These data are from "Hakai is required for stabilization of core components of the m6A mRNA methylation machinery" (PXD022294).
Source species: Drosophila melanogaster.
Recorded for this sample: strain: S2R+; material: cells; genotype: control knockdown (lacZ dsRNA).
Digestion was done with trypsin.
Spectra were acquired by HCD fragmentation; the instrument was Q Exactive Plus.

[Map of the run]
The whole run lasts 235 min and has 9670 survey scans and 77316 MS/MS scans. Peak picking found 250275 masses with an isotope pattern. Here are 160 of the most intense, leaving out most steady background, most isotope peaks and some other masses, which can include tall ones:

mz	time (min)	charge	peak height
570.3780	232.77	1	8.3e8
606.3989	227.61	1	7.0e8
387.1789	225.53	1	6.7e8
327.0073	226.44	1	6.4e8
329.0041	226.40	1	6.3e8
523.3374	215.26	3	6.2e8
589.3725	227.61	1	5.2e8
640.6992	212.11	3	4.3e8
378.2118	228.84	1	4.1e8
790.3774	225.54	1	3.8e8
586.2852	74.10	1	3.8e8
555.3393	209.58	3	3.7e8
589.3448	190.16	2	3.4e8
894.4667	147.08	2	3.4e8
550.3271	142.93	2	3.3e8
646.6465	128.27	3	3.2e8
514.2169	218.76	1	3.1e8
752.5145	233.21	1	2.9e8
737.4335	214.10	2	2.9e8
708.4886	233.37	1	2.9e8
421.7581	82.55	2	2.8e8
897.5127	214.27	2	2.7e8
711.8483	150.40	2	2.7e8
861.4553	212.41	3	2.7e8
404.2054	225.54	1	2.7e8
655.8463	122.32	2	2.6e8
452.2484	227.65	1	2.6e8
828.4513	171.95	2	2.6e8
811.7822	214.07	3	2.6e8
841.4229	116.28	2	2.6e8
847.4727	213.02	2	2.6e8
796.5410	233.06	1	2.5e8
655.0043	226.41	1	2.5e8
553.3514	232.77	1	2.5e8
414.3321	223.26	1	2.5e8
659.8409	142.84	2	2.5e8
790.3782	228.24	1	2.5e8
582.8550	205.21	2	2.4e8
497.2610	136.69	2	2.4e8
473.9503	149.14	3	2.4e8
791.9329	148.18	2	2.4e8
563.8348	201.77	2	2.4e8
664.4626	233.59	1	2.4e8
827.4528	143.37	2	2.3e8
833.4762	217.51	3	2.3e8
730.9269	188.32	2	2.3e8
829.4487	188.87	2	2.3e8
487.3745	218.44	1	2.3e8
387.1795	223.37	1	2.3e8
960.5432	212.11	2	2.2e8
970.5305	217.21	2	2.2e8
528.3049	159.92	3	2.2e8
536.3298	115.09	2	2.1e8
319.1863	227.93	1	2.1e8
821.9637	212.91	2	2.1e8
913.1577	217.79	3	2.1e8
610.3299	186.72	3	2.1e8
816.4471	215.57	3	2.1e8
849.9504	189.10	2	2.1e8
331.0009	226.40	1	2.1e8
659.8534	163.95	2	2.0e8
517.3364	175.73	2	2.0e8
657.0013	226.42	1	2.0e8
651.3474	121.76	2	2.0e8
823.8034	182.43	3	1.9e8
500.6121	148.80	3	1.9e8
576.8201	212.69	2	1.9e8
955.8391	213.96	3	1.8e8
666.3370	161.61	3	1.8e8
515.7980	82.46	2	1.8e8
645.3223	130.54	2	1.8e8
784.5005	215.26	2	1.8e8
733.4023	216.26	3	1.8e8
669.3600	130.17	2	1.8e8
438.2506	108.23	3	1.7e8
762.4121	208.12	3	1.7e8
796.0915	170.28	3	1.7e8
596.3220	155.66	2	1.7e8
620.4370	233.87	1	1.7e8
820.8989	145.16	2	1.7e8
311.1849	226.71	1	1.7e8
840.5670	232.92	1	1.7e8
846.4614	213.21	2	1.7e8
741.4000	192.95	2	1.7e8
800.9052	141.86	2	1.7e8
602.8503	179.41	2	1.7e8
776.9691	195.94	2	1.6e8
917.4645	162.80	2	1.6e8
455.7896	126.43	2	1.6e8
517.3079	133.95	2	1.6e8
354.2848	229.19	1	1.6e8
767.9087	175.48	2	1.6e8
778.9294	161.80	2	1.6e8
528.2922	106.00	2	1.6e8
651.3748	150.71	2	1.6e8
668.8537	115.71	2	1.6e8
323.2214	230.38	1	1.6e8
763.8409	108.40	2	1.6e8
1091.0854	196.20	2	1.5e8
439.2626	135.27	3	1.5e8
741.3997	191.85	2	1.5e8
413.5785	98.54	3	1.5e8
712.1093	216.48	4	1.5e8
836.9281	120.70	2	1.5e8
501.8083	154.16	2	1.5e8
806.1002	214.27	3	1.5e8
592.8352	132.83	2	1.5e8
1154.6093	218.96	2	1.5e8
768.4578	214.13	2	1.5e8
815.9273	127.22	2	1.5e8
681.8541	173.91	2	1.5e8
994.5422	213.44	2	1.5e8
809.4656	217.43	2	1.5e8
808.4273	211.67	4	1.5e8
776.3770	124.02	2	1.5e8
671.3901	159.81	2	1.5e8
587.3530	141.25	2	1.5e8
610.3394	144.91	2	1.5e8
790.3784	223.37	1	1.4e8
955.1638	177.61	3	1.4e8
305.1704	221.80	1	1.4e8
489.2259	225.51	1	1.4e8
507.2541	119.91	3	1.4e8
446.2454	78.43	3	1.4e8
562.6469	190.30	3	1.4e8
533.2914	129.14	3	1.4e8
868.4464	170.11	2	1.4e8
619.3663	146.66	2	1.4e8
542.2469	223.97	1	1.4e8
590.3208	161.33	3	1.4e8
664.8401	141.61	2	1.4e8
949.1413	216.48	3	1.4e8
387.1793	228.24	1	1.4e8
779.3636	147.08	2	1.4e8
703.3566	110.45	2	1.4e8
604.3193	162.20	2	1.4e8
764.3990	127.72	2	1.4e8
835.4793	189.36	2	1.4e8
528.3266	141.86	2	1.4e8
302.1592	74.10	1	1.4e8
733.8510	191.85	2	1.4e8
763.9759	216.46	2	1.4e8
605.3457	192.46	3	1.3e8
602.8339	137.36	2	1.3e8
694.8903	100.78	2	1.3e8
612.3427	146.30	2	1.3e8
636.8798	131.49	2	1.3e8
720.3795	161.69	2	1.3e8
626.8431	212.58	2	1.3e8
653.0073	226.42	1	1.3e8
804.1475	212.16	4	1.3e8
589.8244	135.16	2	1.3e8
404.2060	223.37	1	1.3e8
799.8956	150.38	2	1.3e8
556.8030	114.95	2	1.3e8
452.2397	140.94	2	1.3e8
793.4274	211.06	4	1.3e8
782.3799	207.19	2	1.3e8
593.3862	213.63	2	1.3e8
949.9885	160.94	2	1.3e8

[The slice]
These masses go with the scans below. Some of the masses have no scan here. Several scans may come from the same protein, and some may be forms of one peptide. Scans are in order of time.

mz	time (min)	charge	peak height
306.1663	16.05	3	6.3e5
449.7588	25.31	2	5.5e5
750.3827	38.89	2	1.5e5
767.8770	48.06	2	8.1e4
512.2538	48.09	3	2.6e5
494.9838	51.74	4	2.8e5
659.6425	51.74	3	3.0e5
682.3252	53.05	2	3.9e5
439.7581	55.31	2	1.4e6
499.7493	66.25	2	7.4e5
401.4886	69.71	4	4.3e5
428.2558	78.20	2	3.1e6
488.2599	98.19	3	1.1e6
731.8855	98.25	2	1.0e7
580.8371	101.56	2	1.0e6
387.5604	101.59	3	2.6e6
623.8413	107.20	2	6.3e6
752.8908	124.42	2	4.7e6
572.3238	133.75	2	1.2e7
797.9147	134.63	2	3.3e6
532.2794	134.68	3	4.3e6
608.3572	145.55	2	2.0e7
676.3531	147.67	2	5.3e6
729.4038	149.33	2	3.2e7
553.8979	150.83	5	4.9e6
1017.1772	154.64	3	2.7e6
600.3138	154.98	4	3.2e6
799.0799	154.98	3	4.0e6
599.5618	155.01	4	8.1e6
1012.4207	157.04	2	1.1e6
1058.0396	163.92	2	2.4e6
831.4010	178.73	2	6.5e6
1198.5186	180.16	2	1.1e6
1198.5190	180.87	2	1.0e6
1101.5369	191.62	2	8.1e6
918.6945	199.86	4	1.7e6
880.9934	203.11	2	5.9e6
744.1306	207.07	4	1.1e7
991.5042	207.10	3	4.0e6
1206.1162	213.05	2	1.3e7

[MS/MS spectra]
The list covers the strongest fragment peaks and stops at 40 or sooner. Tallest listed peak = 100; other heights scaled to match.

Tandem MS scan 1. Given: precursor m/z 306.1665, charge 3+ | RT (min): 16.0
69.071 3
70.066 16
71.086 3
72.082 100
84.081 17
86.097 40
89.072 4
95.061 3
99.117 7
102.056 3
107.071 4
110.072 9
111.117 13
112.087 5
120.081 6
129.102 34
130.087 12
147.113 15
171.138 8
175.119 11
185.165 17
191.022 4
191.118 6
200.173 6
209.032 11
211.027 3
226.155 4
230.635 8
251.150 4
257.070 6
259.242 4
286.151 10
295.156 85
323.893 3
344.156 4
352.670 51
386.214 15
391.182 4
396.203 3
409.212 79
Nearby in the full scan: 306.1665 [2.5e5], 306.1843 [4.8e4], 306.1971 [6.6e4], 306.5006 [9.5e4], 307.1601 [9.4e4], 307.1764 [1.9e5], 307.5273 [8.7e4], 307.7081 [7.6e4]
Peak identities: 175.119 is y_1, 230.635 is y_3++, 295.156 is y_4++, 352.670 is y_5++, 409.212 is y_6++, 286.151 is y_2-H2O, 344.156 is y_5-NH3++, 185.165 is a_2, 72.082 is imm V, 86.097 is imm L/I, 102.056 is imm E, 112.087 is imm R-NH3
Best hit: VIDERER - fair
From: Synaptosomal-associated protein (Snap24, Q9VH76), if the peptide is right

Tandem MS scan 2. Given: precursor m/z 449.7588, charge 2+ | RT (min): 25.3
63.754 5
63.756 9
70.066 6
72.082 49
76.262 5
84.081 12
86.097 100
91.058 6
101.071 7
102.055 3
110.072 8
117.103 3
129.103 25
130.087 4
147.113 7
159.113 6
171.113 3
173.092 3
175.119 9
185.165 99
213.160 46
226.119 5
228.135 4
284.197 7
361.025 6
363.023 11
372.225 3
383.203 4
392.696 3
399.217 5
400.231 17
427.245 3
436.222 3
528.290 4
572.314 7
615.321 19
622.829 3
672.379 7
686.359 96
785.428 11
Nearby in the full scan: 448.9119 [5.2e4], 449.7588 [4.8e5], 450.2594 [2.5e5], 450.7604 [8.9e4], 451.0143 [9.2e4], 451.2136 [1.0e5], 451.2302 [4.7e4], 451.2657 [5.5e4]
Peak identities: 175.119 is y_1, 400.231 is y_3, 528.290 is y_4, 615.321 is y_5, 686.359 is y_6, 785.428 is y_7, 213.160 is b_2, 284.197 is b_3, 383.203 is y_3-NH3, 185.165 is a_2, 171.113 is internal VA, 226.119 is internal QP, 70.066 is imm P, 72.082 is imm V, 86.097 is imm L/I, 101.071 is imm Q
Best hit: IVASQPQR - firm
From: Synaptosomal-associated protein (Snap24, Q9VH76)

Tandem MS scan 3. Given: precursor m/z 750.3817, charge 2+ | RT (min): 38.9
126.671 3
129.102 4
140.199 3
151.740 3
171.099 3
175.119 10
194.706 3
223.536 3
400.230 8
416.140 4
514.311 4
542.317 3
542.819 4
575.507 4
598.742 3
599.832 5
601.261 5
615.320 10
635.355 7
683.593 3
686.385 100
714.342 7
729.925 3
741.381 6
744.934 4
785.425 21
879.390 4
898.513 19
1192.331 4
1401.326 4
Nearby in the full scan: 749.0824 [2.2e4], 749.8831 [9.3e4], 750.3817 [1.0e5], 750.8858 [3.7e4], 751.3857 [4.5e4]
Peak identities: 175.119 is y_1, 400.230 is y_3, 615.320 is y_5, 785.425 is y_7, 898.513 is y_8, 542.317 is y_10++, 599.832 is y_11++, 416.140 is b_4, 601.261 is b_6, 714.342 is b_7, 542.819 is y_10++ 13C
Best hit: ANDDGKIVASQPQR isolated at M+1 - good
From: Synaptosomal-associated protein (Snap24, Q9VH76)

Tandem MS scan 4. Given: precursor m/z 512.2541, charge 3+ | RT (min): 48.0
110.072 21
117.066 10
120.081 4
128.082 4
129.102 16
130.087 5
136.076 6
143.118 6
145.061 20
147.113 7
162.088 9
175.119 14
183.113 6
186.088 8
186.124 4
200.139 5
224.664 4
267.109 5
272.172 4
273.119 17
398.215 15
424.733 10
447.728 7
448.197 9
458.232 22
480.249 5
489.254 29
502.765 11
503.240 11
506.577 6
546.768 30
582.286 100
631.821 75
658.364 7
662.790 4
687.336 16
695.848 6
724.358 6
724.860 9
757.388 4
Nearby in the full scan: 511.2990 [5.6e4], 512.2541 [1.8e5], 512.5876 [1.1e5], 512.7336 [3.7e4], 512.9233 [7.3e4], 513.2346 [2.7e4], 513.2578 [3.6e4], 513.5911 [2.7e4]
Peak identities: 175.119 is y_1, 424.733 is y_7++, 489.254 is y_8++, 546.768 is y_9++, 582.286 is y_10++, 631.821 is y_11++, 695.848 is y_12++, 724.358 is y_13++, 145.061 is b_2, 273.119 is b_3, 480.249 is y_8-H2O++, 687.336 is y_12-NH3++, 117.066 is a_2, 506.577 is parent-NH3+++, 186.088 is internal GQ, 724.860 is y_13++ 13C
Best hit: SGQVADESLESTRR - firm
From: Synaptosomal-associated protein (Snap24, Q9VH76)

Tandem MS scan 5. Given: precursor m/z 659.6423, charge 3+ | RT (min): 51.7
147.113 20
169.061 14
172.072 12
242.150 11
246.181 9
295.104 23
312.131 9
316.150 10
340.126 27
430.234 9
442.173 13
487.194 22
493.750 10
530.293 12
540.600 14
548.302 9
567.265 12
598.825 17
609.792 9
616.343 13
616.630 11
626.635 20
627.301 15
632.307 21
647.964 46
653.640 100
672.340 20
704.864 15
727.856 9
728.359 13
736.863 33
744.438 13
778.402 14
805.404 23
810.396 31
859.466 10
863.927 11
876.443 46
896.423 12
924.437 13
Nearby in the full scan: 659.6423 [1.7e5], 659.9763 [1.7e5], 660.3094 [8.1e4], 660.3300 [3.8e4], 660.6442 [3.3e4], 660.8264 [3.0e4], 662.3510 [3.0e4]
Peak identities: 147.113 is y_1, 246.181 is y_2, 616.343 is y_5, 744.438 is y_6, 859.466 is y_7, 430.234 is y_7++, 530.293 is y_9++, 598.825 is y_10++, 672.340 is y_11++, 736.863 is y_12++, 810.396 is y_13++, 924.437 is y_16++, 616.630 is y_16+++, 704.864 is y_12-CH4SO++, 727.856 is y_12-H2O++, 778.402 is y_13-CH4SO++, 169.061 is b_2-H2O, 340.126 is b_4-H2O, 487.194 is b_5-H2O, 653.640 is parent-H2O+++, 172.072 is internal GN, 728.359 is y_12-H2O++ 13C
Best hit: EGGNFEM[Oxidation]HSLDKNQQVK - firm
From: Nuclear pore complex protein Nup214 (Nup214, Q9W1X4)
Likely co-fragmented peptide: SDLQAEQSNSLK (2+, m/z 660.33): 316.150 is b_3, 548.302 is y_5, 805.404 is y_7, 876.443 is y_8

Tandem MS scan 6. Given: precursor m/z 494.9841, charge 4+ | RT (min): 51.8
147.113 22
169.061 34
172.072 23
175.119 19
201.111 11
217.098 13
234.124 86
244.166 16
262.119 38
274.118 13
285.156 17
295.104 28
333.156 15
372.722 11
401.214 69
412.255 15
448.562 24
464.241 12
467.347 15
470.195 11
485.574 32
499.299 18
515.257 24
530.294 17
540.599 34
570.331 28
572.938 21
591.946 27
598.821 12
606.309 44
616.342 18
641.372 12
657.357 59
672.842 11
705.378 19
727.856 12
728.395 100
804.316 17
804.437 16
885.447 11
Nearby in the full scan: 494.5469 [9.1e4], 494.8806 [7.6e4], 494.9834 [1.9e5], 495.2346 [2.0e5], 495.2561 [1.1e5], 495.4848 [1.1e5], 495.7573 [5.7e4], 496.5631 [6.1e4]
Same neutral mass as scan 5, in a different charge state and at about the same time. Recurring here: that scan's y_1, y_5, y_9++ and y_10++.
Peak identities: 147.113 is y_1, 616.342 is y_5, 372.722 is y_6++, 530.294 is y_9++, 598.821 is y_10++, 448.562 is y_11+++, 540.599 is y_13+++, 727.856 is y_12-H2O++, 169.061 is b_2-H2O
Best hit: EGGNFEM[Oxidation]HSLDKNQQVK - good
From: Nuclear pore complex protein Nup214 (Nup214, Q9W1X4)

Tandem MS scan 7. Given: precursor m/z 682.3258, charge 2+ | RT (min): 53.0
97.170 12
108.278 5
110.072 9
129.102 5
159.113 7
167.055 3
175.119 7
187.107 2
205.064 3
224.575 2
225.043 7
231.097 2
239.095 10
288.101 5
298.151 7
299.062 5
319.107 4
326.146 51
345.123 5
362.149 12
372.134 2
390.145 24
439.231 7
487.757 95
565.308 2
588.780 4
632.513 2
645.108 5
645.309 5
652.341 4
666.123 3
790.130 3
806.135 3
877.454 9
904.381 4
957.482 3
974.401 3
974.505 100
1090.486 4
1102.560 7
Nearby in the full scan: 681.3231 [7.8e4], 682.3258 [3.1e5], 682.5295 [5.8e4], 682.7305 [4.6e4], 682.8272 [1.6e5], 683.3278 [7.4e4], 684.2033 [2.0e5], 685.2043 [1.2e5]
Peak identities: 175.119 is y_1, 565.308 is y_5, 652.341 is y_6, 877.454 is y_8, 439.231 is y_8++, 974.505 is y_9, 487.757 is y_9++, 1102.560 is y_11, 319.107 is b_4, 390.145 is b_5, 957.482 is y_9-NH3, 326.146 is b_5-CH4SO, 372.134 is b_5-H2O, 362.149 is a_5, 205.064 is internal GM[Oxidation]
Best hit: GGM[Oxidation]GAPPQSGYVAR - firm
From: Synaptosomal-associated protein (Snap24, Q9VH76)

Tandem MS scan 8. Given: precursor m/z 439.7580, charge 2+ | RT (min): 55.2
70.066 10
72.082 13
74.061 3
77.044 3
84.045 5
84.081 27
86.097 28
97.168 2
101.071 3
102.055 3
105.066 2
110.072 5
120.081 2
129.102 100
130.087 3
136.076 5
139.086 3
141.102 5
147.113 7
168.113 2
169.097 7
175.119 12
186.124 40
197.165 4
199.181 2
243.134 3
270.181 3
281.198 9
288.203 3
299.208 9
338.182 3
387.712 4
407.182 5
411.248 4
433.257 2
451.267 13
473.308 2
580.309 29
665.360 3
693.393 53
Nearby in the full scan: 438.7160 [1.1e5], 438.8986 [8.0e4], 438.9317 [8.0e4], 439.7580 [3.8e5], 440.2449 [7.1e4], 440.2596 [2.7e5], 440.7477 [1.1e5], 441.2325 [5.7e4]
Peak identities: 175.119 is y_1, 338.182 is y_2, 451.267 is y_3, 580.309 is y_4, 693.393 is y_5, 411.248 is y_6++, 186.124 is b_2, 299.208 is b_3, 433.257 is y_3-H2O, 168.113 is b_2-H2O, 169.097 is b_2-NH3, 281.198 is b_3-H2O, 243.134 is internal LE, 84.045 is imm E-H2O, 84.081 is imm K-NH3, 86.097 is imm L/I, 102.055 is imm E, 136.076 is imm Y
Best hit: GKLEIYR - firm
From: Nuclear pore complex protein Nup214 (Nup214, Q9W1X4)

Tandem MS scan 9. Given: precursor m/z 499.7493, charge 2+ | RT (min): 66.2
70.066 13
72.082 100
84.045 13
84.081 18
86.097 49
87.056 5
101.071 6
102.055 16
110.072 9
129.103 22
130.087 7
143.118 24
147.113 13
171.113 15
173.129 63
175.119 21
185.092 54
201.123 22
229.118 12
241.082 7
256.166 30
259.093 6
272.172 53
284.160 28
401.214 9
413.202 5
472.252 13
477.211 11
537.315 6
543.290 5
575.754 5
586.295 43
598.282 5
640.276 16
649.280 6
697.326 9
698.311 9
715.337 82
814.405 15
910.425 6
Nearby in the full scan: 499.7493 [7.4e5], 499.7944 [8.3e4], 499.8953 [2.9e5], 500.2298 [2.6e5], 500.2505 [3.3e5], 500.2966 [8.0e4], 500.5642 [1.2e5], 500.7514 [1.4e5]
Peak identities: 175.119 is y_1, 272.172 is y_2, 401.214 is y_3, 472.252 is y_4, 586.295 is y_5, 715.337 is y_6, 814.405 is y_7, 185.092 is b_2, 284.160 is b_3, 413.202 is b_4, 598.282 is b_6, 697.326 is y_6-H2O, 698.311 is y_6-NH3, 256.166 is a_3, 143.118 is internal AV-CO, 171.113 is internal AV, 201.123 is internal VE-CO, 229.118 is internal VE, 70.066 is imm P, 72.082 is imm V, 84.045 is imm E-H2O, 87.056 is imm N, 102.055 is imm E
Best hit: [Acetyl]-AAVENAEPR - firm
From: Synaptosomal-associated protein (Snap24, Q9VH76)

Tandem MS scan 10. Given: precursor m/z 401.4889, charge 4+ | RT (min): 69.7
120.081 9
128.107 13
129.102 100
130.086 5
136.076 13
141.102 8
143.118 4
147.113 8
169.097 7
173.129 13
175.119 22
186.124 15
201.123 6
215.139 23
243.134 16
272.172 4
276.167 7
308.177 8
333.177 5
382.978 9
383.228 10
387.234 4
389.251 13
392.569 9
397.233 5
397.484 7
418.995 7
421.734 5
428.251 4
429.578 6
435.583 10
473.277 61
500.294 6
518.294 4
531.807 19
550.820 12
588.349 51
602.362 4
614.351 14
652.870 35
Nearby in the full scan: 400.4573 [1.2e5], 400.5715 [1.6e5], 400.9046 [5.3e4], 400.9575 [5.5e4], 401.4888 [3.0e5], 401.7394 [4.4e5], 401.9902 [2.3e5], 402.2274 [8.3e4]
Peak identities: 175.119 is y_1, 276.167 is y_2, 389.251 is y_3, 518.294 is y_4, 308.177 is y_5++, 531.807 is y_8++, 588.349 is y_9++, 392.569 is y_9+++, 652.870 is y_10++, 435.583 is y_10+++, 473.277 is y_11+++, 387.234 is y_12++++, 186.124 is b_2, 428.251 is b_4, 169.097 is b_2-NH3, 141.102 is b_3-H2O++, 397.233 is parent-NH3++++, 215.139 is internal IT, 243.134 is internal LE, 136.076 is imm Y, 397.484 is parent-NH3++++ 13C
Best hit: GKLEIYRKPEITR - firm
From: Nuclear pore complex protein Nup214 (Nup214, Q9W1X4)

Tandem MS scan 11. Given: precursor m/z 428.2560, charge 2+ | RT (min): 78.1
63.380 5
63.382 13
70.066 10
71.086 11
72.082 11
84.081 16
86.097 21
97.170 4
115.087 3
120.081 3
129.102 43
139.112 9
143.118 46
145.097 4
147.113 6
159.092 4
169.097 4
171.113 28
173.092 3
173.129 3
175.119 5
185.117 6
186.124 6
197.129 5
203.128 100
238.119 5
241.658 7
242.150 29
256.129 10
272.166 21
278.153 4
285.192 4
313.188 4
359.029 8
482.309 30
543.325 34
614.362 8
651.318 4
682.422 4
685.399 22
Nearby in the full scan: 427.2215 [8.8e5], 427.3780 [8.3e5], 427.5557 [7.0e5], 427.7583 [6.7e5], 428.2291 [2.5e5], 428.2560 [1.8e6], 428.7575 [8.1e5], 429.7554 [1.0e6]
Peak identities: 175.119 is y_1, 543.325 is y_5, 272.166 is y_5++, 614.362 is y_6, 685.399 is y_7, 171.113 is b_2, 242.150 is b_3, 313.188 is b_4, 143.118 is a_2, 285.192 is a_4, 169.097 is internal AP, 238.119 is internal APS-H2O, 256.129 is internal APS, 70.066 is imm P, 86.097 is imm L/I
Best hit: GIAAPSALR - firm
From: Nuclear pore complex protein Nup214 (Nup214, Q9W1X4)

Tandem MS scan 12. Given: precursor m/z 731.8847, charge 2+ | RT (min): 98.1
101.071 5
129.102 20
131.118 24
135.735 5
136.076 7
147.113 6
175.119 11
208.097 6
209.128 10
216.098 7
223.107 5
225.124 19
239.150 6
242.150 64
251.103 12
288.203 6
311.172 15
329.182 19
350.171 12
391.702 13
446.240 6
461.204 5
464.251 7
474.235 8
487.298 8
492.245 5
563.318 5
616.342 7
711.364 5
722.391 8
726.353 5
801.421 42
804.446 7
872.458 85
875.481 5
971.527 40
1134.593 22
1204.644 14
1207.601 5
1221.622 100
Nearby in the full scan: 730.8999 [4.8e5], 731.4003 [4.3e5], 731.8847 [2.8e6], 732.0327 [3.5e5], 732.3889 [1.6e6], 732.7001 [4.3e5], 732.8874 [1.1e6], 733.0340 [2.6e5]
Peak identities: 175.119 is y_1, 288.203 is y_2, 487.298 is y_4, 616.342 is y_5, 801.421 is y_7, 872.458 is y_8, 971.527 is y_9, 1134.593 is y_10, 1221.622 is y_11, 242.150 is b_2, 329.182 is b_3, 492.245 is b_4, 225.124 is b_2-NH3, 311.172 is b_3-H2O, 474.235 is b_4-H2O, 464.251 is a_4, 216.098 is internal QS, 223.107 is internal SY-CO, 251.103 is internal SY, 350.171 is internal SYV, 101.071 is imm Q, 136.076 is imm Y
Best hit: LQSYVAANEAQLR - firm
From: Nuclear pore complex protein Nup214 (Nup214, Q9W1X4)

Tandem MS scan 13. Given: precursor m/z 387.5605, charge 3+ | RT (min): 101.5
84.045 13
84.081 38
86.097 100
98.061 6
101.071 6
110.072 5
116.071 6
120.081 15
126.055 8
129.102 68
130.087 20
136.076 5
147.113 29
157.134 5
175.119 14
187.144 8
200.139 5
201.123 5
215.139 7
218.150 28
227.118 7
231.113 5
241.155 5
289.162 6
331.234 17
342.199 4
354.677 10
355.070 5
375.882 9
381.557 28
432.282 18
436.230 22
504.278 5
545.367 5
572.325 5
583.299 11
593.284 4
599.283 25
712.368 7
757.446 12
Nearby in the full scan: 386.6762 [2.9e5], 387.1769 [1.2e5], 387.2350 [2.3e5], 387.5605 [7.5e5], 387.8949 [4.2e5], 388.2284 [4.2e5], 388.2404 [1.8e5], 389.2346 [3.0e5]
Peak identities: 147.113 is y_1, 218.150 is y_2, 331.234 is y_3, 432.282 is y_4, 545.367 is y_5, 757.446 is y_7, 129.102 is y_1-H2O, 130.087 is y_1-NH3, 200.139 is y_2-H2O, 201.123 is y_2-NH3, 599.283 is b_5-NH3, 712.368 is b_6-NH3, 101.071 is a_1, 381.557 is parent-H2O+++, 187.144 is internal LT-CO, 215.139 is internal LT, 84.045 is imm Q-NH3, 84.081 is imm K-NH3, 86.097 is imm L/I, 120.081 is imm F
Best hit: QFKPDLTLAK - firm
From: Nuclear pore complex protein Nup214 (Nup214, Q9W1X4)

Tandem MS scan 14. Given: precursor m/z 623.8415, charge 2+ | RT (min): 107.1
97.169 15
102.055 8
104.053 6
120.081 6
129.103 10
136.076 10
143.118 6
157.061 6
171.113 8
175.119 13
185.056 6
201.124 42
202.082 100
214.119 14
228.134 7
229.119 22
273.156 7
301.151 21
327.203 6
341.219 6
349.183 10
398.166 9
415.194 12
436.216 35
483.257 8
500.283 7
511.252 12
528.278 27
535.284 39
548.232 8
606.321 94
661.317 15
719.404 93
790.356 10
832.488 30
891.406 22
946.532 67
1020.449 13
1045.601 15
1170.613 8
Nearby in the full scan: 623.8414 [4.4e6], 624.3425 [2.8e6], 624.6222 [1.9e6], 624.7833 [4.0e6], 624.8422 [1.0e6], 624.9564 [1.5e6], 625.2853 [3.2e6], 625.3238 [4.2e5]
Peak identities: 175.119 is y_1, 349.183 is y_3, 436.216 is y_4, 535.284 is y_5, 606.321 is y_6, 719.404 is y_7, 832.488 is y_8, 946.532 is y_9, 1045.601 is y_10, 202.082 is b_2, 301.151 is b_3, 415.194 is b_4, 528.278 is b_5, 185.056 is b_2-NH3, 398.166 is b_4-NH3, 511.252 is b_5-NH3, 273.156 is a_3, 500.283 is a_5, 143.118 is internal AV-CO, 171.113 is internal AV, 214.119 is internal NV, 228.134 is internal NL, 327.203 is internal VNL, 341.219 is internal NLL
Best hit: SNVNLLAVSSSR - firm
From: Nuclear pore complex protein Nup214 (Nup214, Q9W1X4)
Likely co-fragmented peptide: DLETELDEER (2+, m/z 624.78): 229.119 is b_2, 548.232 is y_4, 661.317 is y_5, 790.356 is y_6, 891.406 is y_7, 1020.449 is y_8

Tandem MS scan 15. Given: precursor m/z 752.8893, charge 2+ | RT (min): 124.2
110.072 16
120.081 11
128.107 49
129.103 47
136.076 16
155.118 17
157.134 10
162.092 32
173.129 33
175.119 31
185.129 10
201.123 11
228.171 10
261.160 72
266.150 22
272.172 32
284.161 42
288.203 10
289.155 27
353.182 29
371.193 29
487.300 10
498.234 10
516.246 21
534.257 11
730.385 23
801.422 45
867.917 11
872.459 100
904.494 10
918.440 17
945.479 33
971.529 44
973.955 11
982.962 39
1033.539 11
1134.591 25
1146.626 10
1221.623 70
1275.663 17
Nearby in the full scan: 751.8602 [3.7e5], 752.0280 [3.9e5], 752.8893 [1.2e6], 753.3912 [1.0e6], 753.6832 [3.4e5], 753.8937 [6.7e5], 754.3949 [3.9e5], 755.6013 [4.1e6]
Relative to scan 12, this peptide measures about 42.01 Da heavier. The peaks in common include scan 12's y_1, y_2, y_4, y_7, y_8, y_9, y_10 and y_11. Moved by the same mass: scan 12's b_2 to 284.161, b_3 to 371.193, b_4 to 534.257.
Peak identities: 175.119 is y_1, 288.203 is y_2, 487.300 is y_4, 730.385 is y_6, 801.422 is y_7, 872.459 is y_8, 971.529 is y_9, 1134.591 is y_10, 1221.623 is y_11, 284.161 is b_2, 371.193 is b_3, 534.257 is b_4, 266.150 is b_2-H2O, 353.182 is b_3-H2O, 516.246 is b_4-H2O, 128.107 is a_1, 136.076 is imm Y
Best hit: [Acetyl]-LQSYVAANEAQLR - fair
From: Nuclear pore complex protein Nup214 (Nup214, Q9W1X4), if the peptide is right

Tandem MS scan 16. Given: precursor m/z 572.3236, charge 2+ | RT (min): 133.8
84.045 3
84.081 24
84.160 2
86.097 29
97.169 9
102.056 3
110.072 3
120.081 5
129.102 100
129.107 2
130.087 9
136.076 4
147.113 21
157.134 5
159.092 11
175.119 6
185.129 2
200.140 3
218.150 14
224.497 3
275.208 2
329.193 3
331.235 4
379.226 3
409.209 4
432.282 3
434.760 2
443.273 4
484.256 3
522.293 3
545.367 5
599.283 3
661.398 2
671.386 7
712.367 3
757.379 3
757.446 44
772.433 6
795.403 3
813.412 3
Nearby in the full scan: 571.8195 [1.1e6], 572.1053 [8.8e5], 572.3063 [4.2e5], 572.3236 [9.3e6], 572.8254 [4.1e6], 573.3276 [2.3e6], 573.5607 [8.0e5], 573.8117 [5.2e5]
Relative to scan 13, the neutral mass is about 17.03 Da lighter. Recurring here: scan 13's y_1, y_2, y_3, y_4, y_5 and y_7.
Peak identities: 147.113 is y_1, 218.150 is y_2, 331.235 is y_3, 432.282 is y_4, 545.367 is y_5, 757.446 is y_7, 379.226 is y_7++, 443.273 is y_8++, 484.256 is b_4, 599.283 is b_5, 712.367 is b_6, 813.412 is b_7, 129.102 is y_1-H2O, 130.087 is y_1-NH3, 200.140 is y_2-H2O, 434.760 is y_8-NH3++, 795.403 is b_7-H2O, 84.045 is a_1, 157.134 is internal LA-CO, 185.129 is internal LA, 84.081 is imm K-NH3, 86.097 is imm L/I, 120.081 is imm F
Best hit: [Gln->pyro-Glu]-QFKPDLTLAK - firm
From: Nuclear pore complex protein Nup214 (Nup214, Q9W1X4)

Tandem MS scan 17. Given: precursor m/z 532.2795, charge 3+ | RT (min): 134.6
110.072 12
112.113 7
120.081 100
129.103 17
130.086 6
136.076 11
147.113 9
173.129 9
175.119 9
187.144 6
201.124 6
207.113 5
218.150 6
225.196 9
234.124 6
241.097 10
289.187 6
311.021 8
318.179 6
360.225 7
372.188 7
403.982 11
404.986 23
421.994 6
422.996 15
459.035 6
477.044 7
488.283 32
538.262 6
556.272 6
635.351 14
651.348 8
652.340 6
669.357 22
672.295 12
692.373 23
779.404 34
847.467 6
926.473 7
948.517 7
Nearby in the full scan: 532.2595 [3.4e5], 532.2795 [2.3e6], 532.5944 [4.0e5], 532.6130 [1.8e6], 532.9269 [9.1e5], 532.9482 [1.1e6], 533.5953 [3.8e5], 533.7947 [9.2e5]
Peak identities: 147.113 is y_1, 218.150 is y_2, 289.187 is y_3, 360.225 is y_4, 488.283 is y_6, 635.351 is y_7, 318.179 is y_7++, 692.373 is y_8, 779.404 is y_9, 926.473 is y_10, 372.188 is b_3, 556.272 is b_5, 669.357 is b_6, 129.103 is y_1-H2O, 130.086 is y_1-NH3, 201.124 is y_2-NH3, 538.262 is b_5-H2O, 651.348 is b_6-H2O, 120.081 is imm F
Best hit: DKQPSLFSGFGAAAAK - firm
From: Nuclear pore complex protein Nup214 (Nup214, Q9W1X4)

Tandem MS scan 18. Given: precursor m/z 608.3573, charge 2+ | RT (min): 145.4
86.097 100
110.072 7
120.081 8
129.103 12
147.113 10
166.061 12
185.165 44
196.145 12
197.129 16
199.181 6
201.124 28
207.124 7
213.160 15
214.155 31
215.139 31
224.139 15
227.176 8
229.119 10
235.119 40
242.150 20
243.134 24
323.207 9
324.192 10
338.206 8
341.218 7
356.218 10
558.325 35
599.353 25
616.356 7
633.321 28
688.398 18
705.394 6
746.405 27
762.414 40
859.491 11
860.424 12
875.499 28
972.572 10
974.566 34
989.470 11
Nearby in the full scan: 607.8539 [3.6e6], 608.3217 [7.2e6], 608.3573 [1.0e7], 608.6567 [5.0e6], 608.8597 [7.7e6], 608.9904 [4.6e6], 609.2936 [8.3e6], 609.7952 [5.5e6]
Peak identities: 147.113 is y_1, 558.325 is y_6, 705.394 is y_7, 762.414 is y_8, 875.499 is y_9, 974.566 is y_10, 242.150 is b_2, 341.218 is b_3, 129.103 is y_1-H2O, 224.139 is b_2-H2O, 323.207 is b_3-H2O, 324.192 is b_3-NH3, 214.155 is a_2, 599.353 is parent-H2O++, 185.165 is internal IV-CO, 201.124 is internal TV, 213.160 is internal IV, 86.097 is imm L/I, 120.081 is imm F
Best hit: QIVLGFPGGTVK - firm
From: Nuclear pore complex protein Nup214 (Nup214, Q9W1X4)

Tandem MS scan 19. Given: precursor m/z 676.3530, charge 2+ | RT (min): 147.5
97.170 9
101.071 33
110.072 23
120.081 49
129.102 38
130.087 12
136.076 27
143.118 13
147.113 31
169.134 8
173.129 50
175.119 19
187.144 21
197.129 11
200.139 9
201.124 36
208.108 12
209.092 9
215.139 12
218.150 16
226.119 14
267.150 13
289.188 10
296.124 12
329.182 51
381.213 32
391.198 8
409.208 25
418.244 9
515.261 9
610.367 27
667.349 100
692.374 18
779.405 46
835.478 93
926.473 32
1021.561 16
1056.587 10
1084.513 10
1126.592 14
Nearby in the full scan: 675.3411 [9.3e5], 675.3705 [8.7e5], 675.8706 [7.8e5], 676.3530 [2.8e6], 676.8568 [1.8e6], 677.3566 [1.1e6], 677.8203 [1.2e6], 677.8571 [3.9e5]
Against scan 17, this peptide measures about 243.13 Da lighter. Recurring here: that scan's y_1, y_2, y_3, y_8, y_9 and y_10.
Peak identities: 147.113 is y_1, 218.150 is y_2, 289.188 is y_3, 692.374 is y_8, 779.405 is y_9, 926.473 is y_10, 1126.592 is y_12, 226.119 is b_2, 129.102 is y_1-H2O, 130.087 is y_1-NH3, 200.139 is y_2-H2O, 201.124 is y_2-NH3, 208.108 is b_2-H2O, 209.092 is b_2-NH3, 296.124 is b_3-NH3, 409.208 is b_4-NH3, 101.071 is a_1, 667.349 is parent-H2O++, 120.081 is imm F
Best hit: QPSLFSGFGAAAAK - firm
From: Nuclear pore complex protein Nup214 (Nup214, Q9W1X4)
Likely co-fragmented peptide: SIQWPQPPLAGR (2+, m/z 675.37): 175.119 is y_1, 329.182 is b_3, 515.261 is b_4, 610.367 is y_6, 835.478 is y_8, 1021.561 is y_9

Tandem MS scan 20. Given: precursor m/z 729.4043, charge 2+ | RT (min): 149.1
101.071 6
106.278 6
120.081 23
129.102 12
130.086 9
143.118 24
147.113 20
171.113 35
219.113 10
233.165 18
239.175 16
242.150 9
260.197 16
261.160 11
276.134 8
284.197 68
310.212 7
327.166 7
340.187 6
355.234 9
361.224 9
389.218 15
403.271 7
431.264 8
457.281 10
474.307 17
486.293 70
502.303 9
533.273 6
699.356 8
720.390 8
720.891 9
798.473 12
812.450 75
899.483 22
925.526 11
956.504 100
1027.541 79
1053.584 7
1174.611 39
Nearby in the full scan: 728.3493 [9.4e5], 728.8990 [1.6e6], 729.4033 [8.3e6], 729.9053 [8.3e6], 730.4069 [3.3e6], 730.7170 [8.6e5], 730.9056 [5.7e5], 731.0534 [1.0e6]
Peak identities: 147.113 is y_1, 260.197 is y_2, 486.293 is y_4, 812.450 is y_7, 899.483 is y_8, 956.504 is y_9, 1027.541 is y_10, 1174.611 is y_11, 171.113 is b_2, 284.197 is b_3, 431.264 is b_4, 502.303 is b_5, 129.102 is y_1-H2O, 130.086 is y_1-NH3, 143.118 is a_2, 403.271 is a_4, 474.307 is a_5, 720.891 is parent-NH3++, 219.113 is internal FA, 233.165 is internal LF-CO, 261.160 is internal LF, 276.134 is internal FAG, 327.166 is internal PTQ, 340.187 is internal PEL, 389.218 is internal LFAG, 101.071 is imm Q, 120.081 is imm F
Best hit: GLLFAGSPTQPELK - firm
From: Nuclear pore complex protein Nup214 (Nup214, Q9W1X4)

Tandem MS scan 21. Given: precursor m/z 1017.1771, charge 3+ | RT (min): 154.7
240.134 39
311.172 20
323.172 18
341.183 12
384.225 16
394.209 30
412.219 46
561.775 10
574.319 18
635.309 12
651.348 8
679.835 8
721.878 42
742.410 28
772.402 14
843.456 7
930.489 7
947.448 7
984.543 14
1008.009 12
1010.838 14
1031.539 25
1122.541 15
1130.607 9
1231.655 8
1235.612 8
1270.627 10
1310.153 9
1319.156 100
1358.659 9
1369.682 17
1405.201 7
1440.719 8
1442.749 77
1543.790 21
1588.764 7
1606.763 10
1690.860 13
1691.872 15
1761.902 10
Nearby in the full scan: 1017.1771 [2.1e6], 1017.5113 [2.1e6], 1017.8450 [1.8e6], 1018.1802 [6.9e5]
Peak identities: 574.319 is y_5, 742.410 is y_7, 843.456 is y_8, 930.489 is y_9, 1031.539 is y_10, 1130.607 is y_11, 1231.655 is y_12, 1442.749 is y_14, 721.878 is y_14++, 1543.790 is y_15, 772.402 is y_15++, 1690.860 is y_16, 1761.902 is y_17, 1270.627 is y_25++, 1319.156 is y_26++, 1369.682 is y_27++, 1405.201 is y_28++, 1440.719 is y_29++, 240.134 is b_3, 311.172 is b_4, 412.219 is b_5, 651.348 is b_8, 1358.659 is b_15, 1606.763 is b_17, 1310.153 is y_26-H2O++, 394.209 is b_5-H2O, 1122.541 is b_13-H2O, 1588.764 is b_17-H2O, 384.225 is a_5, 1010.838 is parent-H2O+++, 341.183 is internal PAAT, 1691.872 is y_16 13C
Best hit: APAATPAASSDISFAFTPNTVTSTPAPSKDK isolated at M+1 - firm
From: Nuclear pore complex protein Nup214 (Nup214, Q9W1X4)

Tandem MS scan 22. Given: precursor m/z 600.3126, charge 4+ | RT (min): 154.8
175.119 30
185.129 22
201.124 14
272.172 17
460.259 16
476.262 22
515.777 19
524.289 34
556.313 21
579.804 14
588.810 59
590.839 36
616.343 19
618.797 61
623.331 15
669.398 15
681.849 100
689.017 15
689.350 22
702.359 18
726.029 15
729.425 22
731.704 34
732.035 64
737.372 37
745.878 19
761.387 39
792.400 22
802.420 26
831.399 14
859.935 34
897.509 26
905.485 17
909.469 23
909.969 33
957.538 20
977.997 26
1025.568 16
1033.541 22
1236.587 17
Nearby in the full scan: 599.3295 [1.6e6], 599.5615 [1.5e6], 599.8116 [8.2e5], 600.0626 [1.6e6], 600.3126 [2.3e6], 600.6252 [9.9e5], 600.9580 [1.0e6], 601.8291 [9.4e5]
Peak identities: 175.119 is y_1, 460.259 is y_7++, 524.289 is y_8++, 588.810 is y_9++, 681.849 is y_10++, 745.878 is y_11++, 802.420 is y_12++, 859.935 is y_13++, 909.469 is y_14++, 977.997 is y_15++, 761.387 is y_18+++, 185.129 is b_2, 792.400 is b_7, 905.485 is b_8, 1033.541 is b_9, 515.777 is y_8-NH3++, 579.804 is y_9-H2O++, 737.372 is y_11-NH3++, 909.969 is y_14++ 13C
Best hit: LAQQHVDLQWEQFQDVVRR isolated at M+3 - firm
From: Nuclear pore complex protein Nup214 (Nup214, Q9W1X4)

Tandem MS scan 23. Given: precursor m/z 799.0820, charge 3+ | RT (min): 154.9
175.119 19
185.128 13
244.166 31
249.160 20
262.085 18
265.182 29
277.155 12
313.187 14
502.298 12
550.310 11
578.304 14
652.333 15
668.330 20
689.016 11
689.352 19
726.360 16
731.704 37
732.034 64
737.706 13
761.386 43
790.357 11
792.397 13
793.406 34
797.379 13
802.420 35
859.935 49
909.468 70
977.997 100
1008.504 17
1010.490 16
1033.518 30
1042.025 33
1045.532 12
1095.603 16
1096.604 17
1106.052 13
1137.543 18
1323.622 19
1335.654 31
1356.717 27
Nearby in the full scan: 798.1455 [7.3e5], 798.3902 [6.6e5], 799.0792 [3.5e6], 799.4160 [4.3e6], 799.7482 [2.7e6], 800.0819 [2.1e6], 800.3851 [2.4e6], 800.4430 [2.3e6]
Peak identities: 175.119 is y_1, 265.182 is y_4++, 802.420 is y_12++, 859.935 is y_13++, 909.468 is y_14++, 977.997 is y_15++, 1042.025 is y_16++, 1106.052 is y_17++, 737.706 is y_17+++, 761.386 is y_18+++, 185.128 is b_2, 313.187 is b_3, 578.304 is b_5, 792.397 is b_7, 1033.518 is y_16-NH3++, 550.310 is a_5, 793.406 is parent-NH3+++
Best hit: LAQQHVDLQWEQFQDVVRR - good
From: Nuclear pore complex protein Nup214 (Nup214, Q9W1X4)

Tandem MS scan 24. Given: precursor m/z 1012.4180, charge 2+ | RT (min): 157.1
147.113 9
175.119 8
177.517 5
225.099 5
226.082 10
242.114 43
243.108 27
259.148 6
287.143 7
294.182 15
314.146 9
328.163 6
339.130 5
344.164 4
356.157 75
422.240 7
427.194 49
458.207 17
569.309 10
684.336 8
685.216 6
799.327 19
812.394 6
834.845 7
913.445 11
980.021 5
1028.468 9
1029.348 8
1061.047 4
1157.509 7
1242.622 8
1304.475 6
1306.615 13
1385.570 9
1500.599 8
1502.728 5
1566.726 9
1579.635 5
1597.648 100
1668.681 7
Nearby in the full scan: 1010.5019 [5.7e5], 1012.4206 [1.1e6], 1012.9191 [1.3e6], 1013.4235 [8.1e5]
Peak identities: 147.113 is y_1, 294.182 is y_2, 422.240 is y_3, 569.309 is y_4, 684.336 is y_5, 812.394 is y_6, 913.445 is y_7, 1028.468 is y_8, 1157.509 is y_9, 1385.570 is y_10, 1500.599 is y_11, 1597.648 is y_12, 799.327 is y_12++, 1668.681 is y_13, 834.845 is y_13++, 242.114 is b_2, 356.157 is b_3, 427.194 is b_4, 1579.635 is y_12-H2O, 339.130 is b_3-NH3, 328.163 is a_3, 243.108 is internal QN, 314.146 is internal QNA, 685.216 is internal PDC[Nethylmaleimide]ED
Best hit: [Acetyl]-AQNAPDC[Nethylmaleimide]EDTQDFQFK - firm
From: Nuclear pore complex protein Nup214 (Nup214, Q9W1X4)

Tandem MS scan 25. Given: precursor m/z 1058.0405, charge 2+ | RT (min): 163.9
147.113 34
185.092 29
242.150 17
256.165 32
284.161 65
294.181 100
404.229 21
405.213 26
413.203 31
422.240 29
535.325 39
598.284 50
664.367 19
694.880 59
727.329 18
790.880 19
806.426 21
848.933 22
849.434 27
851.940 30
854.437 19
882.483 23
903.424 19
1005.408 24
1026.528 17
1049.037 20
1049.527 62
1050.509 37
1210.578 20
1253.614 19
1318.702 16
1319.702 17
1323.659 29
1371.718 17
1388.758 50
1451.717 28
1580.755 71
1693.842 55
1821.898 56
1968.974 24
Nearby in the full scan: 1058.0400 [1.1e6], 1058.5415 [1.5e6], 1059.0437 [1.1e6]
Relative to scan 9, the neutral mass is about 1116.58 Da heavier. Shared peaks include that scan's b_2, b_3, b_4 and b_6. Shifted by that mass: that scan's y_2 to 1388.758 (y_11 here).
Peak identities: 147.113 is y_1, 294.181 is y_2, 422.240 is y_3, 535.325 is y_4, 664.367 is y_5, 1388.758 is y_11, 694.880 is y_11++, 851.940 is y_14++, 185.092 is b_2, 284.161 is b_3, 413.203 is b_4, 598.284 is b_6, 727.329 is b_7, 1210.578 is b_11, 1323.659 is b_12, 1451.717 is b_13, 1580.755 is b_14, 790.880 is b_14++, 1693.842 is b_15, 1821.898 is b_16, 1968.974 is b_17, 404.229 is y_3-H2O, 405.213 is y_3-NH3, 1371.718 is y_11-NH3, 256.165 is a_3, 1049.037 is parent-H2O++, 1049.527 is parent-NH3++, 242.150 is internal LQ
Best hit: [Acetyl]-AAVENAEPRTELQELQFK - firm
From: Synaptosomal-associated protein (Snap24, Q9VH76)

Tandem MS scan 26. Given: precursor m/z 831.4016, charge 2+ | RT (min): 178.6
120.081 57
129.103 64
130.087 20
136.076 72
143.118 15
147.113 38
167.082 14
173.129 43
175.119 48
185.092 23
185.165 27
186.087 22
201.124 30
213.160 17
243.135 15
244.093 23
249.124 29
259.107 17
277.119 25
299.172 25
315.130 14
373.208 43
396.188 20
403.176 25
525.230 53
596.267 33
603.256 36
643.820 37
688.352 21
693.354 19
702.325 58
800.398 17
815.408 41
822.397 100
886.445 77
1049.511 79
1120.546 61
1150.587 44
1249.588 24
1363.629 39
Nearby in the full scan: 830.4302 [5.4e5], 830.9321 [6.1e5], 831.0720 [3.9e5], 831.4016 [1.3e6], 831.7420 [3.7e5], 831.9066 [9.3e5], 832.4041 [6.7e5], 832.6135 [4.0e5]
Peak identities: 175.119 is y_1, 403.176 is y_2, 603.256 is y_4, 702.325 is y_5, 815.408 is y_6, 886.445 is y_7, 1049.511 is y_8, 1120.546 is y_9, 1249.588 is y_10, 1363.629 is y_11, 186.087 is b_2, 299.172 is b_3, 396.188 is b_4-NH3, 525.230 is b_5-NH3, 596.267 is b_6-NH3, 822.397 is parent-H2O++, 185.165 is internal IV-CO, 213.160 is internal IV, 244.093 is internal NE, 315.130 is internal NEA, 136.076 is imm Y
Best hit: QGLNEAYAIVAEC[Nethylmaleimide]R - firm
From: Nuclear pore complex protein Nup214 (Nup214, Q9W1X4)

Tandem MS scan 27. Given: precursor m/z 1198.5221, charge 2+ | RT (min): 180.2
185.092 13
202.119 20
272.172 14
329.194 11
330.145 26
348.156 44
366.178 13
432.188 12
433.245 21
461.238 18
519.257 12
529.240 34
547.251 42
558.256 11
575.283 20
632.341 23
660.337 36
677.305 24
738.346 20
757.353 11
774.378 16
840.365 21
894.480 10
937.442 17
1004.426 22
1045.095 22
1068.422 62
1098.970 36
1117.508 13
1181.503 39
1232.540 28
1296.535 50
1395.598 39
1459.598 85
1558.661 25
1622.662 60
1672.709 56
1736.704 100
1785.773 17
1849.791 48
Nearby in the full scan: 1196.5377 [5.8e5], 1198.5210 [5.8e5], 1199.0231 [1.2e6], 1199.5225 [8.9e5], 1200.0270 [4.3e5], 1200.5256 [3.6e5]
Peak identities: 272.172 is y_2, 329.194 is y_3, 677.305 is y_6, 840.365 is y_7, 1068.422 is y_8, 1181.503 is y_9, 1296.535 is y_10, 1459.598 is y_11, 1622.662 is y_12, 1736.704 is y_13, 1849.791 is y_14, 1098.970 is y_17++, 547.251 is b_6, 660.337 is b_7, 774.378 is b_8, 937.442 is b_9, 1004.426 is y_8-CH4SO, 1117.508 is y_9-CH4SO, 1232.540 is y_10-CH4SO, 1395.598 is y_11-CH4SO, 1558.661 is y_12-CH4SO, 1672.709 is y_13-CH4SO, 366.178 is b_5-H2O, 529.240 is b_6-H2O, 757.353 is b_8-NH3, 519.257 is a_6, 632.341 is a_7, 185.092 is internal PS, 330.145 is internal PSY-H2O, 348.156 is internal PSY, 461.238 is internal PSYI, 575.283 is internal PSYIN, 738.346 is internal PSYINY
Best hit: AGAPSYINYYDIC[Nethylmaleimide]YSM[Oxidation]NGPR - firm
From: Nuclear pore complex protein Nup214 (Nup214, Q9W1X4)

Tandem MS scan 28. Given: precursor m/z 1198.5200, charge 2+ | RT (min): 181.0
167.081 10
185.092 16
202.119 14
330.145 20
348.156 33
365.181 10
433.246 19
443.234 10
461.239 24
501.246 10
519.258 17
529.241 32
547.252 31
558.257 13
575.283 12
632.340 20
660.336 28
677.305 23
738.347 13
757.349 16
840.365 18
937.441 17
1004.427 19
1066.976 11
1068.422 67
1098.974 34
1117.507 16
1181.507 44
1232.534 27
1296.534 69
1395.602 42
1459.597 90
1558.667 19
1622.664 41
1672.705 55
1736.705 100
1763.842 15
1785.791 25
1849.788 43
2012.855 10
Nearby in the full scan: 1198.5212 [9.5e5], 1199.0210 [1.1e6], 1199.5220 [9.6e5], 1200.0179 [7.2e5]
The same precursor as scan 27. Recurring here: that scan's y_8, y_9, y_10, y_11, y_12, y_13, y_14 and y_17++.
Peak identities: 443.234 is y_4, 677.305 is y_6, 840.365 is y_7, 1068.422 is y_8, 1181.507 is y_9, 1296.534 is y_10, 1459.597 is y_11, 1622.664 is y_12, 1736.705 is y_13, 1849.788 is y_14, 2012.855 is y_15, 1098.974 is y_17++, 547.252 is b_6, 660.336 is b_7, 937.441 is b_9, 1004.427 is y_8-CH4SO, 1117.507 is y_9-CH4SO, 1232.534 is y_10-CH4SO, 1395.602 is y_11-CH4SO, 1558.667 is y_12-CH4SO, 1672.705 is y_13-CH4SO, 1785.791 is y_14-CH4SO, 1066.976 is y_17-CH4SO++, 529.241 is b_6-H2O, 757.349 is b_8-NH3, 519.258 is a_6, 632.340 is a_7, 167.081 is internal PS-H2O, 185.092 is internal PS, 330.145 is internal PSY-H2O, 348.156 is internal PSY, 461.239 is internal PSYI, 575.283 is internal PSYIN, 738.347 is internal PSYINY
Best hit: AGAPSYINYYDIC[Nethylmaleimide]YSM[Oxidation]NGPR - firm
From: Nuclear pore complex protein Nup214 (Nup214, Q9W1X4)

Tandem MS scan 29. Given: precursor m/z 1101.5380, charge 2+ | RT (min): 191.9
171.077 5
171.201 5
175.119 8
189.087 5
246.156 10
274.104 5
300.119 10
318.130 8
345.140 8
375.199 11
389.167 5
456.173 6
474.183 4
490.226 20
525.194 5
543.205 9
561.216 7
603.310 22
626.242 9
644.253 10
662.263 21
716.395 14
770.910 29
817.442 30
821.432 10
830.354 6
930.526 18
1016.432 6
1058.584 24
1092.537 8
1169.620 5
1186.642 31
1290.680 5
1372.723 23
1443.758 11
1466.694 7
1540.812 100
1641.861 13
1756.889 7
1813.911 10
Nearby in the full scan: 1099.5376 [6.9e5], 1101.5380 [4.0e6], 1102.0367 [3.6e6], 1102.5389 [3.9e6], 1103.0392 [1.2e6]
Peak identities: 175.119 is y_1, 246.156 is y_2, 375.199 is y_3, 490.226 is y_4, 603.310 is y_5, 716.395 is y_6, 817.442 is y_7, 930.526 is y_8, 1058.584 is y_9, 1186.642 is y_10, 1372.723 is y_11, 1443.758 is y_12, 1540.812 is y_13, 770.910 is y_13++, 1641.861 is y_14, 821.432 is y_14++, 1756.889 is y_15, 1813.911 is y_16, 189.087 is b_2, 318.130 is b_3, 389.167 is b_4, 561.216 is b_6, 662.263 is b_7, 830.354 is b_9, 1016.432 is b_10, 1169.620 is y_10-NH3, 171.077 is b_2-H2O, 300.119 is b_3-H2O, 543.205 is b_6-H2O, 644.253 is b_7-H2O, 1092.537 is parent-H2O++, 274.104 is internal GDT, 345.140 is internal AGDT
Best hit: STEAGDTPAWQQLTLLDEAR - firm
From: Nuclear pore complex protein Nup214 (Nup214, Q9W1X4)

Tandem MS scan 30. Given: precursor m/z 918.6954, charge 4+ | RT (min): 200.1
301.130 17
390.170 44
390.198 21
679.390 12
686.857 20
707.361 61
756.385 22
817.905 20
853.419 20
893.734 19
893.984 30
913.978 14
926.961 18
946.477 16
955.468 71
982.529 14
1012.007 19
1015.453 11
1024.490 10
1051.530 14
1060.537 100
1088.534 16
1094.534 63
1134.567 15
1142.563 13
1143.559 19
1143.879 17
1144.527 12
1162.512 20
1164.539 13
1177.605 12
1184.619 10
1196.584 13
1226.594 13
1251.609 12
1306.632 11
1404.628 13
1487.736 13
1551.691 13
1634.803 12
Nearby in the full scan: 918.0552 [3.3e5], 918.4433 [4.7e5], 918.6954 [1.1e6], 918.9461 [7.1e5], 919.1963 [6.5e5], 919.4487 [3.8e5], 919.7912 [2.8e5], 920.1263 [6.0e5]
Peak identities: 390.198 is y_3, 982.529 is y_8, 1184.619 is y_10, 686.857 is y_12++, 1487.736 is y_13, 1634.803 is y_14, 817.905 is y_14++, 853.419 is y_15++, 926.961 is y_16++, 955.468 is y_17++, 1012.007 is y_18++, 1060.537 is y_19++, 707.361 is y_19+++, 756.385 is y_20+++, 1306.632 is y_23++, 1024.490 is y_27+++, 390.170 is b_3, 1404.628 is b_12, 1551.691 is b_13, 1094.534 is b_29+++, 1051.530 is y_19-H2O++
Best hit: IEM[Oxidation]PLSEDKDETFPLGFAFDTSTTHQLTINEK isolated at M+1 - firm
From: Nuclear pore complex protein Nup214 (Nup214, Q9W1X4)

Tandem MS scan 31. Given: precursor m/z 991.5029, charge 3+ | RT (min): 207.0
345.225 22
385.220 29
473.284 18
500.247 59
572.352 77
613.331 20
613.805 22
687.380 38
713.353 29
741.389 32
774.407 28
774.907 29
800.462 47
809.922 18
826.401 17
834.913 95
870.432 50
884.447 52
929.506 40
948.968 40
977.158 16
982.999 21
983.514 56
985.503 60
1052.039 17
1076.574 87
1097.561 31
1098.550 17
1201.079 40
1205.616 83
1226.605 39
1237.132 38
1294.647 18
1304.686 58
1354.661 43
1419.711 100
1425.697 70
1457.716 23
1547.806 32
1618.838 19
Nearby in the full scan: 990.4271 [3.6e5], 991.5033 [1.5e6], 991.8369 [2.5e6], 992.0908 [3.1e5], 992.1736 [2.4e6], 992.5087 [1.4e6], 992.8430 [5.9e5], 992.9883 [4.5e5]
Peak identities: 345.225 is y_3, 473.284 is y_4, 572.352 is y_5, 687.380 is y_6, 800.462 is y_7, 929.506 is y_8, 1076.574 is y_9, 1205.616 is y_10, 1304.686 is y_11, 1419.711 is y_12, 1547.806 is y_13, 774.407 is y_13++, 1618.838 is y_14, 809.922 is y_14++, 1052.039 is y_18++, 1237.132 is y_21++, 1294.647 is y_22++, 385.220 is b_3, 500.247 is b_4, 613.331 is b_5, 741.389 is b_6, 870.432 is b_7, 983.514 is b_8, 1097.561 is b_9, 1226.605 is b_10, 613.805 is b_10++, 1354.661 is b_11, 1425.697 is b_12, 713.353 is b_12++, 834.913 is b_14++, 884.447 is b_15++, 948.968 is b_16++, 1201.079 is b_20++, 826.401 is b_14-NH3++, 985.503 is parent-H2O+++, 774.907 is y_13++ 13C
Best hit: RLDDLQELNEQAKDVEFELDVQGLR - firm
From: Nuclear pore complex protein Nup214 (Nup214, Q9W1X4)

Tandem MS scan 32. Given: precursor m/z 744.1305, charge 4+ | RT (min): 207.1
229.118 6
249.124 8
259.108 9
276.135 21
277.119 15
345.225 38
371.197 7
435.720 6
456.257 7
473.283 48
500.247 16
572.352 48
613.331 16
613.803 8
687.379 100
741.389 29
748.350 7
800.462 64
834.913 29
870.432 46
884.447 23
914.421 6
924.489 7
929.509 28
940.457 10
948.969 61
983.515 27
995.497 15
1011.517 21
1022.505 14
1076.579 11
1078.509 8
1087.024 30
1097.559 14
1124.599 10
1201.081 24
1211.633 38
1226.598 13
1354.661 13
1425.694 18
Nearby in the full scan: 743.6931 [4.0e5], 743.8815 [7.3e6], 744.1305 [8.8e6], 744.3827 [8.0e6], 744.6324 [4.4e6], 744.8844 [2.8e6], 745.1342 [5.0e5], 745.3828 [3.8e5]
Peak identities: 345.225 is y_3, 473.283 is y_4, 572.352 is y_5, 687.379 is y_6, 800.462 is y_7, 929.509 is y_8, 1076.579 is y_9, 995.497 is y_17++, 500.247 is b_4, 613.331 is b_5, 741.389 is b_6, 371.197 is b_6++, 870.432 is b_7, 435.720 is b_7++, 983.515 is b_8, 1097.559 is b_9, 1226.598 is b_10, 613.803 is b_10++, 1354.661 is b_11, 1425.694 is b_12, 834.913 is b_14++, 884.447 is b_15++, 948.969 is b_16++, 1022.505 is b_17++, 1087.024 is b_18++, 1201.081 is b_20++, 456.257 is y_4-NH3, 940.457 is b_16-NH3++, 1078.509 is b_18-NH3++, 229.118 is internal LD, 249.124 is internal EF-CO, 259.108 is internal EF-H2O, 277.119 is internal EF
Best hit: RLDDLQELNEQAKDVEFELDVQGLR isolated at M+1 - firm
From: Nuclear pore complex protein Nup214 (Nup214, Q9W1X4)

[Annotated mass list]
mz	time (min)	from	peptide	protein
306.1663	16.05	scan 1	VIDERER (uncertain)	Snap24, if the peptide is right
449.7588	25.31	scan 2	IVASQPQR	Snap24
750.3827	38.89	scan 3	ANDDGKIVASQPQR isolated at M+1	Snap24
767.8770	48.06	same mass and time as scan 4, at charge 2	SGQVADESLESTRR	Snap24
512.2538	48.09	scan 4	SGQVADESLESTRR	Snap24
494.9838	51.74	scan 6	EGGNFEM[Oxidation]HSLDKNQQVK	Nup214
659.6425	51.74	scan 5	EGGNFEM[Oxidation]HSLDKNQQVK	Nup214
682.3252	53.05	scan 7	GGM[Oxidation]GAPPQSGYVAR	Snap24
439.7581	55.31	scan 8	GKLEIYR	Nup214
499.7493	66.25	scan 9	[Acetyl]-AAVENAEPR	Snap24
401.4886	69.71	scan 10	GKLEIYRKPEITR	Nup214
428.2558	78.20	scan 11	GIAAPSALR	Nup214
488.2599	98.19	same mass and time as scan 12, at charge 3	LQSYVAANEAQLR	Nup214
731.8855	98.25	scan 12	LQSYVAANEAQLR	Nup214
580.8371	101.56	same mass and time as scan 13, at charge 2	QFKPDLTLAK	Nup214
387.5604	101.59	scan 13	QFKPDLTLAK	Nup214
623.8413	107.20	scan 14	SNVNLLAVSSSR	Nup214
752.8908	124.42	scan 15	[Acetyl]-LQSYVAANEAQLR (uncertain)	Nup214, if the peptide is right
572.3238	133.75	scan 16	[Gln->pyro-Glu]-QFKPDLTLAK	Nup214
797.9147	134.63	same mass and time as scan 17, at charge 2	DKQPSLFSGFGAAAAK	Nup214
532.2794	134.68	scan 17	DKQPSLFSGFGAAAAK	Nup214
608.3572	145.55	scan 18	QIVLGFPGGTVK	Nup214
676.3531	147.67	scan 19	QPSLFSGFGAAAAK	Nup214
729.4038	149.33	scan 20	GLLFAGSPTQPELK	Nup214
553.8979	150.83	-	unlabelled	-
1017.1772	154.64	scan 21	APAATPAASSDISFAFTPNTVTSTPAPSKDK isolated at M+1	Nup214
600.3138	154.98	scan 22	LAQQHVDLQWEQFQDVVRR isolated at M+3	Nup214
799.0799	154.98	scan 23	LAQQHVDLQWEQFQDVVRR	Nup214
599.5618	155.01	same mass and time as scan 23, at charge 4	LAQQHVDLQWEQFQDVVRR	Nup214
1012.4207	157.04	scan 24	[Acetyl]-AQNAPDC[Nethylmaleimide]EDTQDFQFK	Nup214
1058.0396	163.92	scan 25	[Acetyl]-AAVENAEPRTELQELQFK	Snap24
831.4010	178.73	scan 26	QGLNEAYAIVAEC[Nethylmaleimide]R	Nup214
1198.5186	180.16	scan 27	AGAPSYINYYDIC[Nethylmaleimide]YSM[Oxidation]NGPR	Nup214
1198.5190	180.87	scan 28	AGAPSYINYYDIC[Nethylmaleimide]YSM[Oxidation]NGPR	Nup214
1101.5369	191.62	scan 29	STEAGDTPAWQQLTLLDEAR	Nup214
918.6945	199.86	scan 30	IEM[Oxidation]PLSEDKDETFPLGFAFDTSTTHQLTINEK isolated at M+1	Nup214
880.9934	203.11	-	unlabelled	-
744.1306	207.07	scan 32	RLDDLQELNEQAKDVEFELDVQGLR isolated at M+1	Nup214
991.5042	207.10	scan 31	RLDDLQELNEQAKDVEFELDVQGLR	Nup214
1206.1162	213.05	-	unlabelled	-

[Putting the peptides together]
- Scans 2, 3, 4, 7, 9 and 25: 6 peptides of Synaptosomal-associated protein (Snap24, Q9VH76). These scans cover residues 2-33, 109-122 and 130-143 of its 212 residues. Scan 1 may belong here too.
- Scans 5, 6, 8, 10, 11, 12, 13, 14, 16, 17, 18, 19, 20, 21, 22, 23, 24, 26, 27, 28, 29, 30, 31 and 32: 19 peptides of Nuclear pore complex protein Nup214 (Nup214, Q9W1X4). These scans cover residues 2-17, 33-58, 168-184, 194-215, 264-283, 313-364, 434-478, 636-644, 649-700 and 718-749 of its 1711 residues. Scan 15 may belong here too.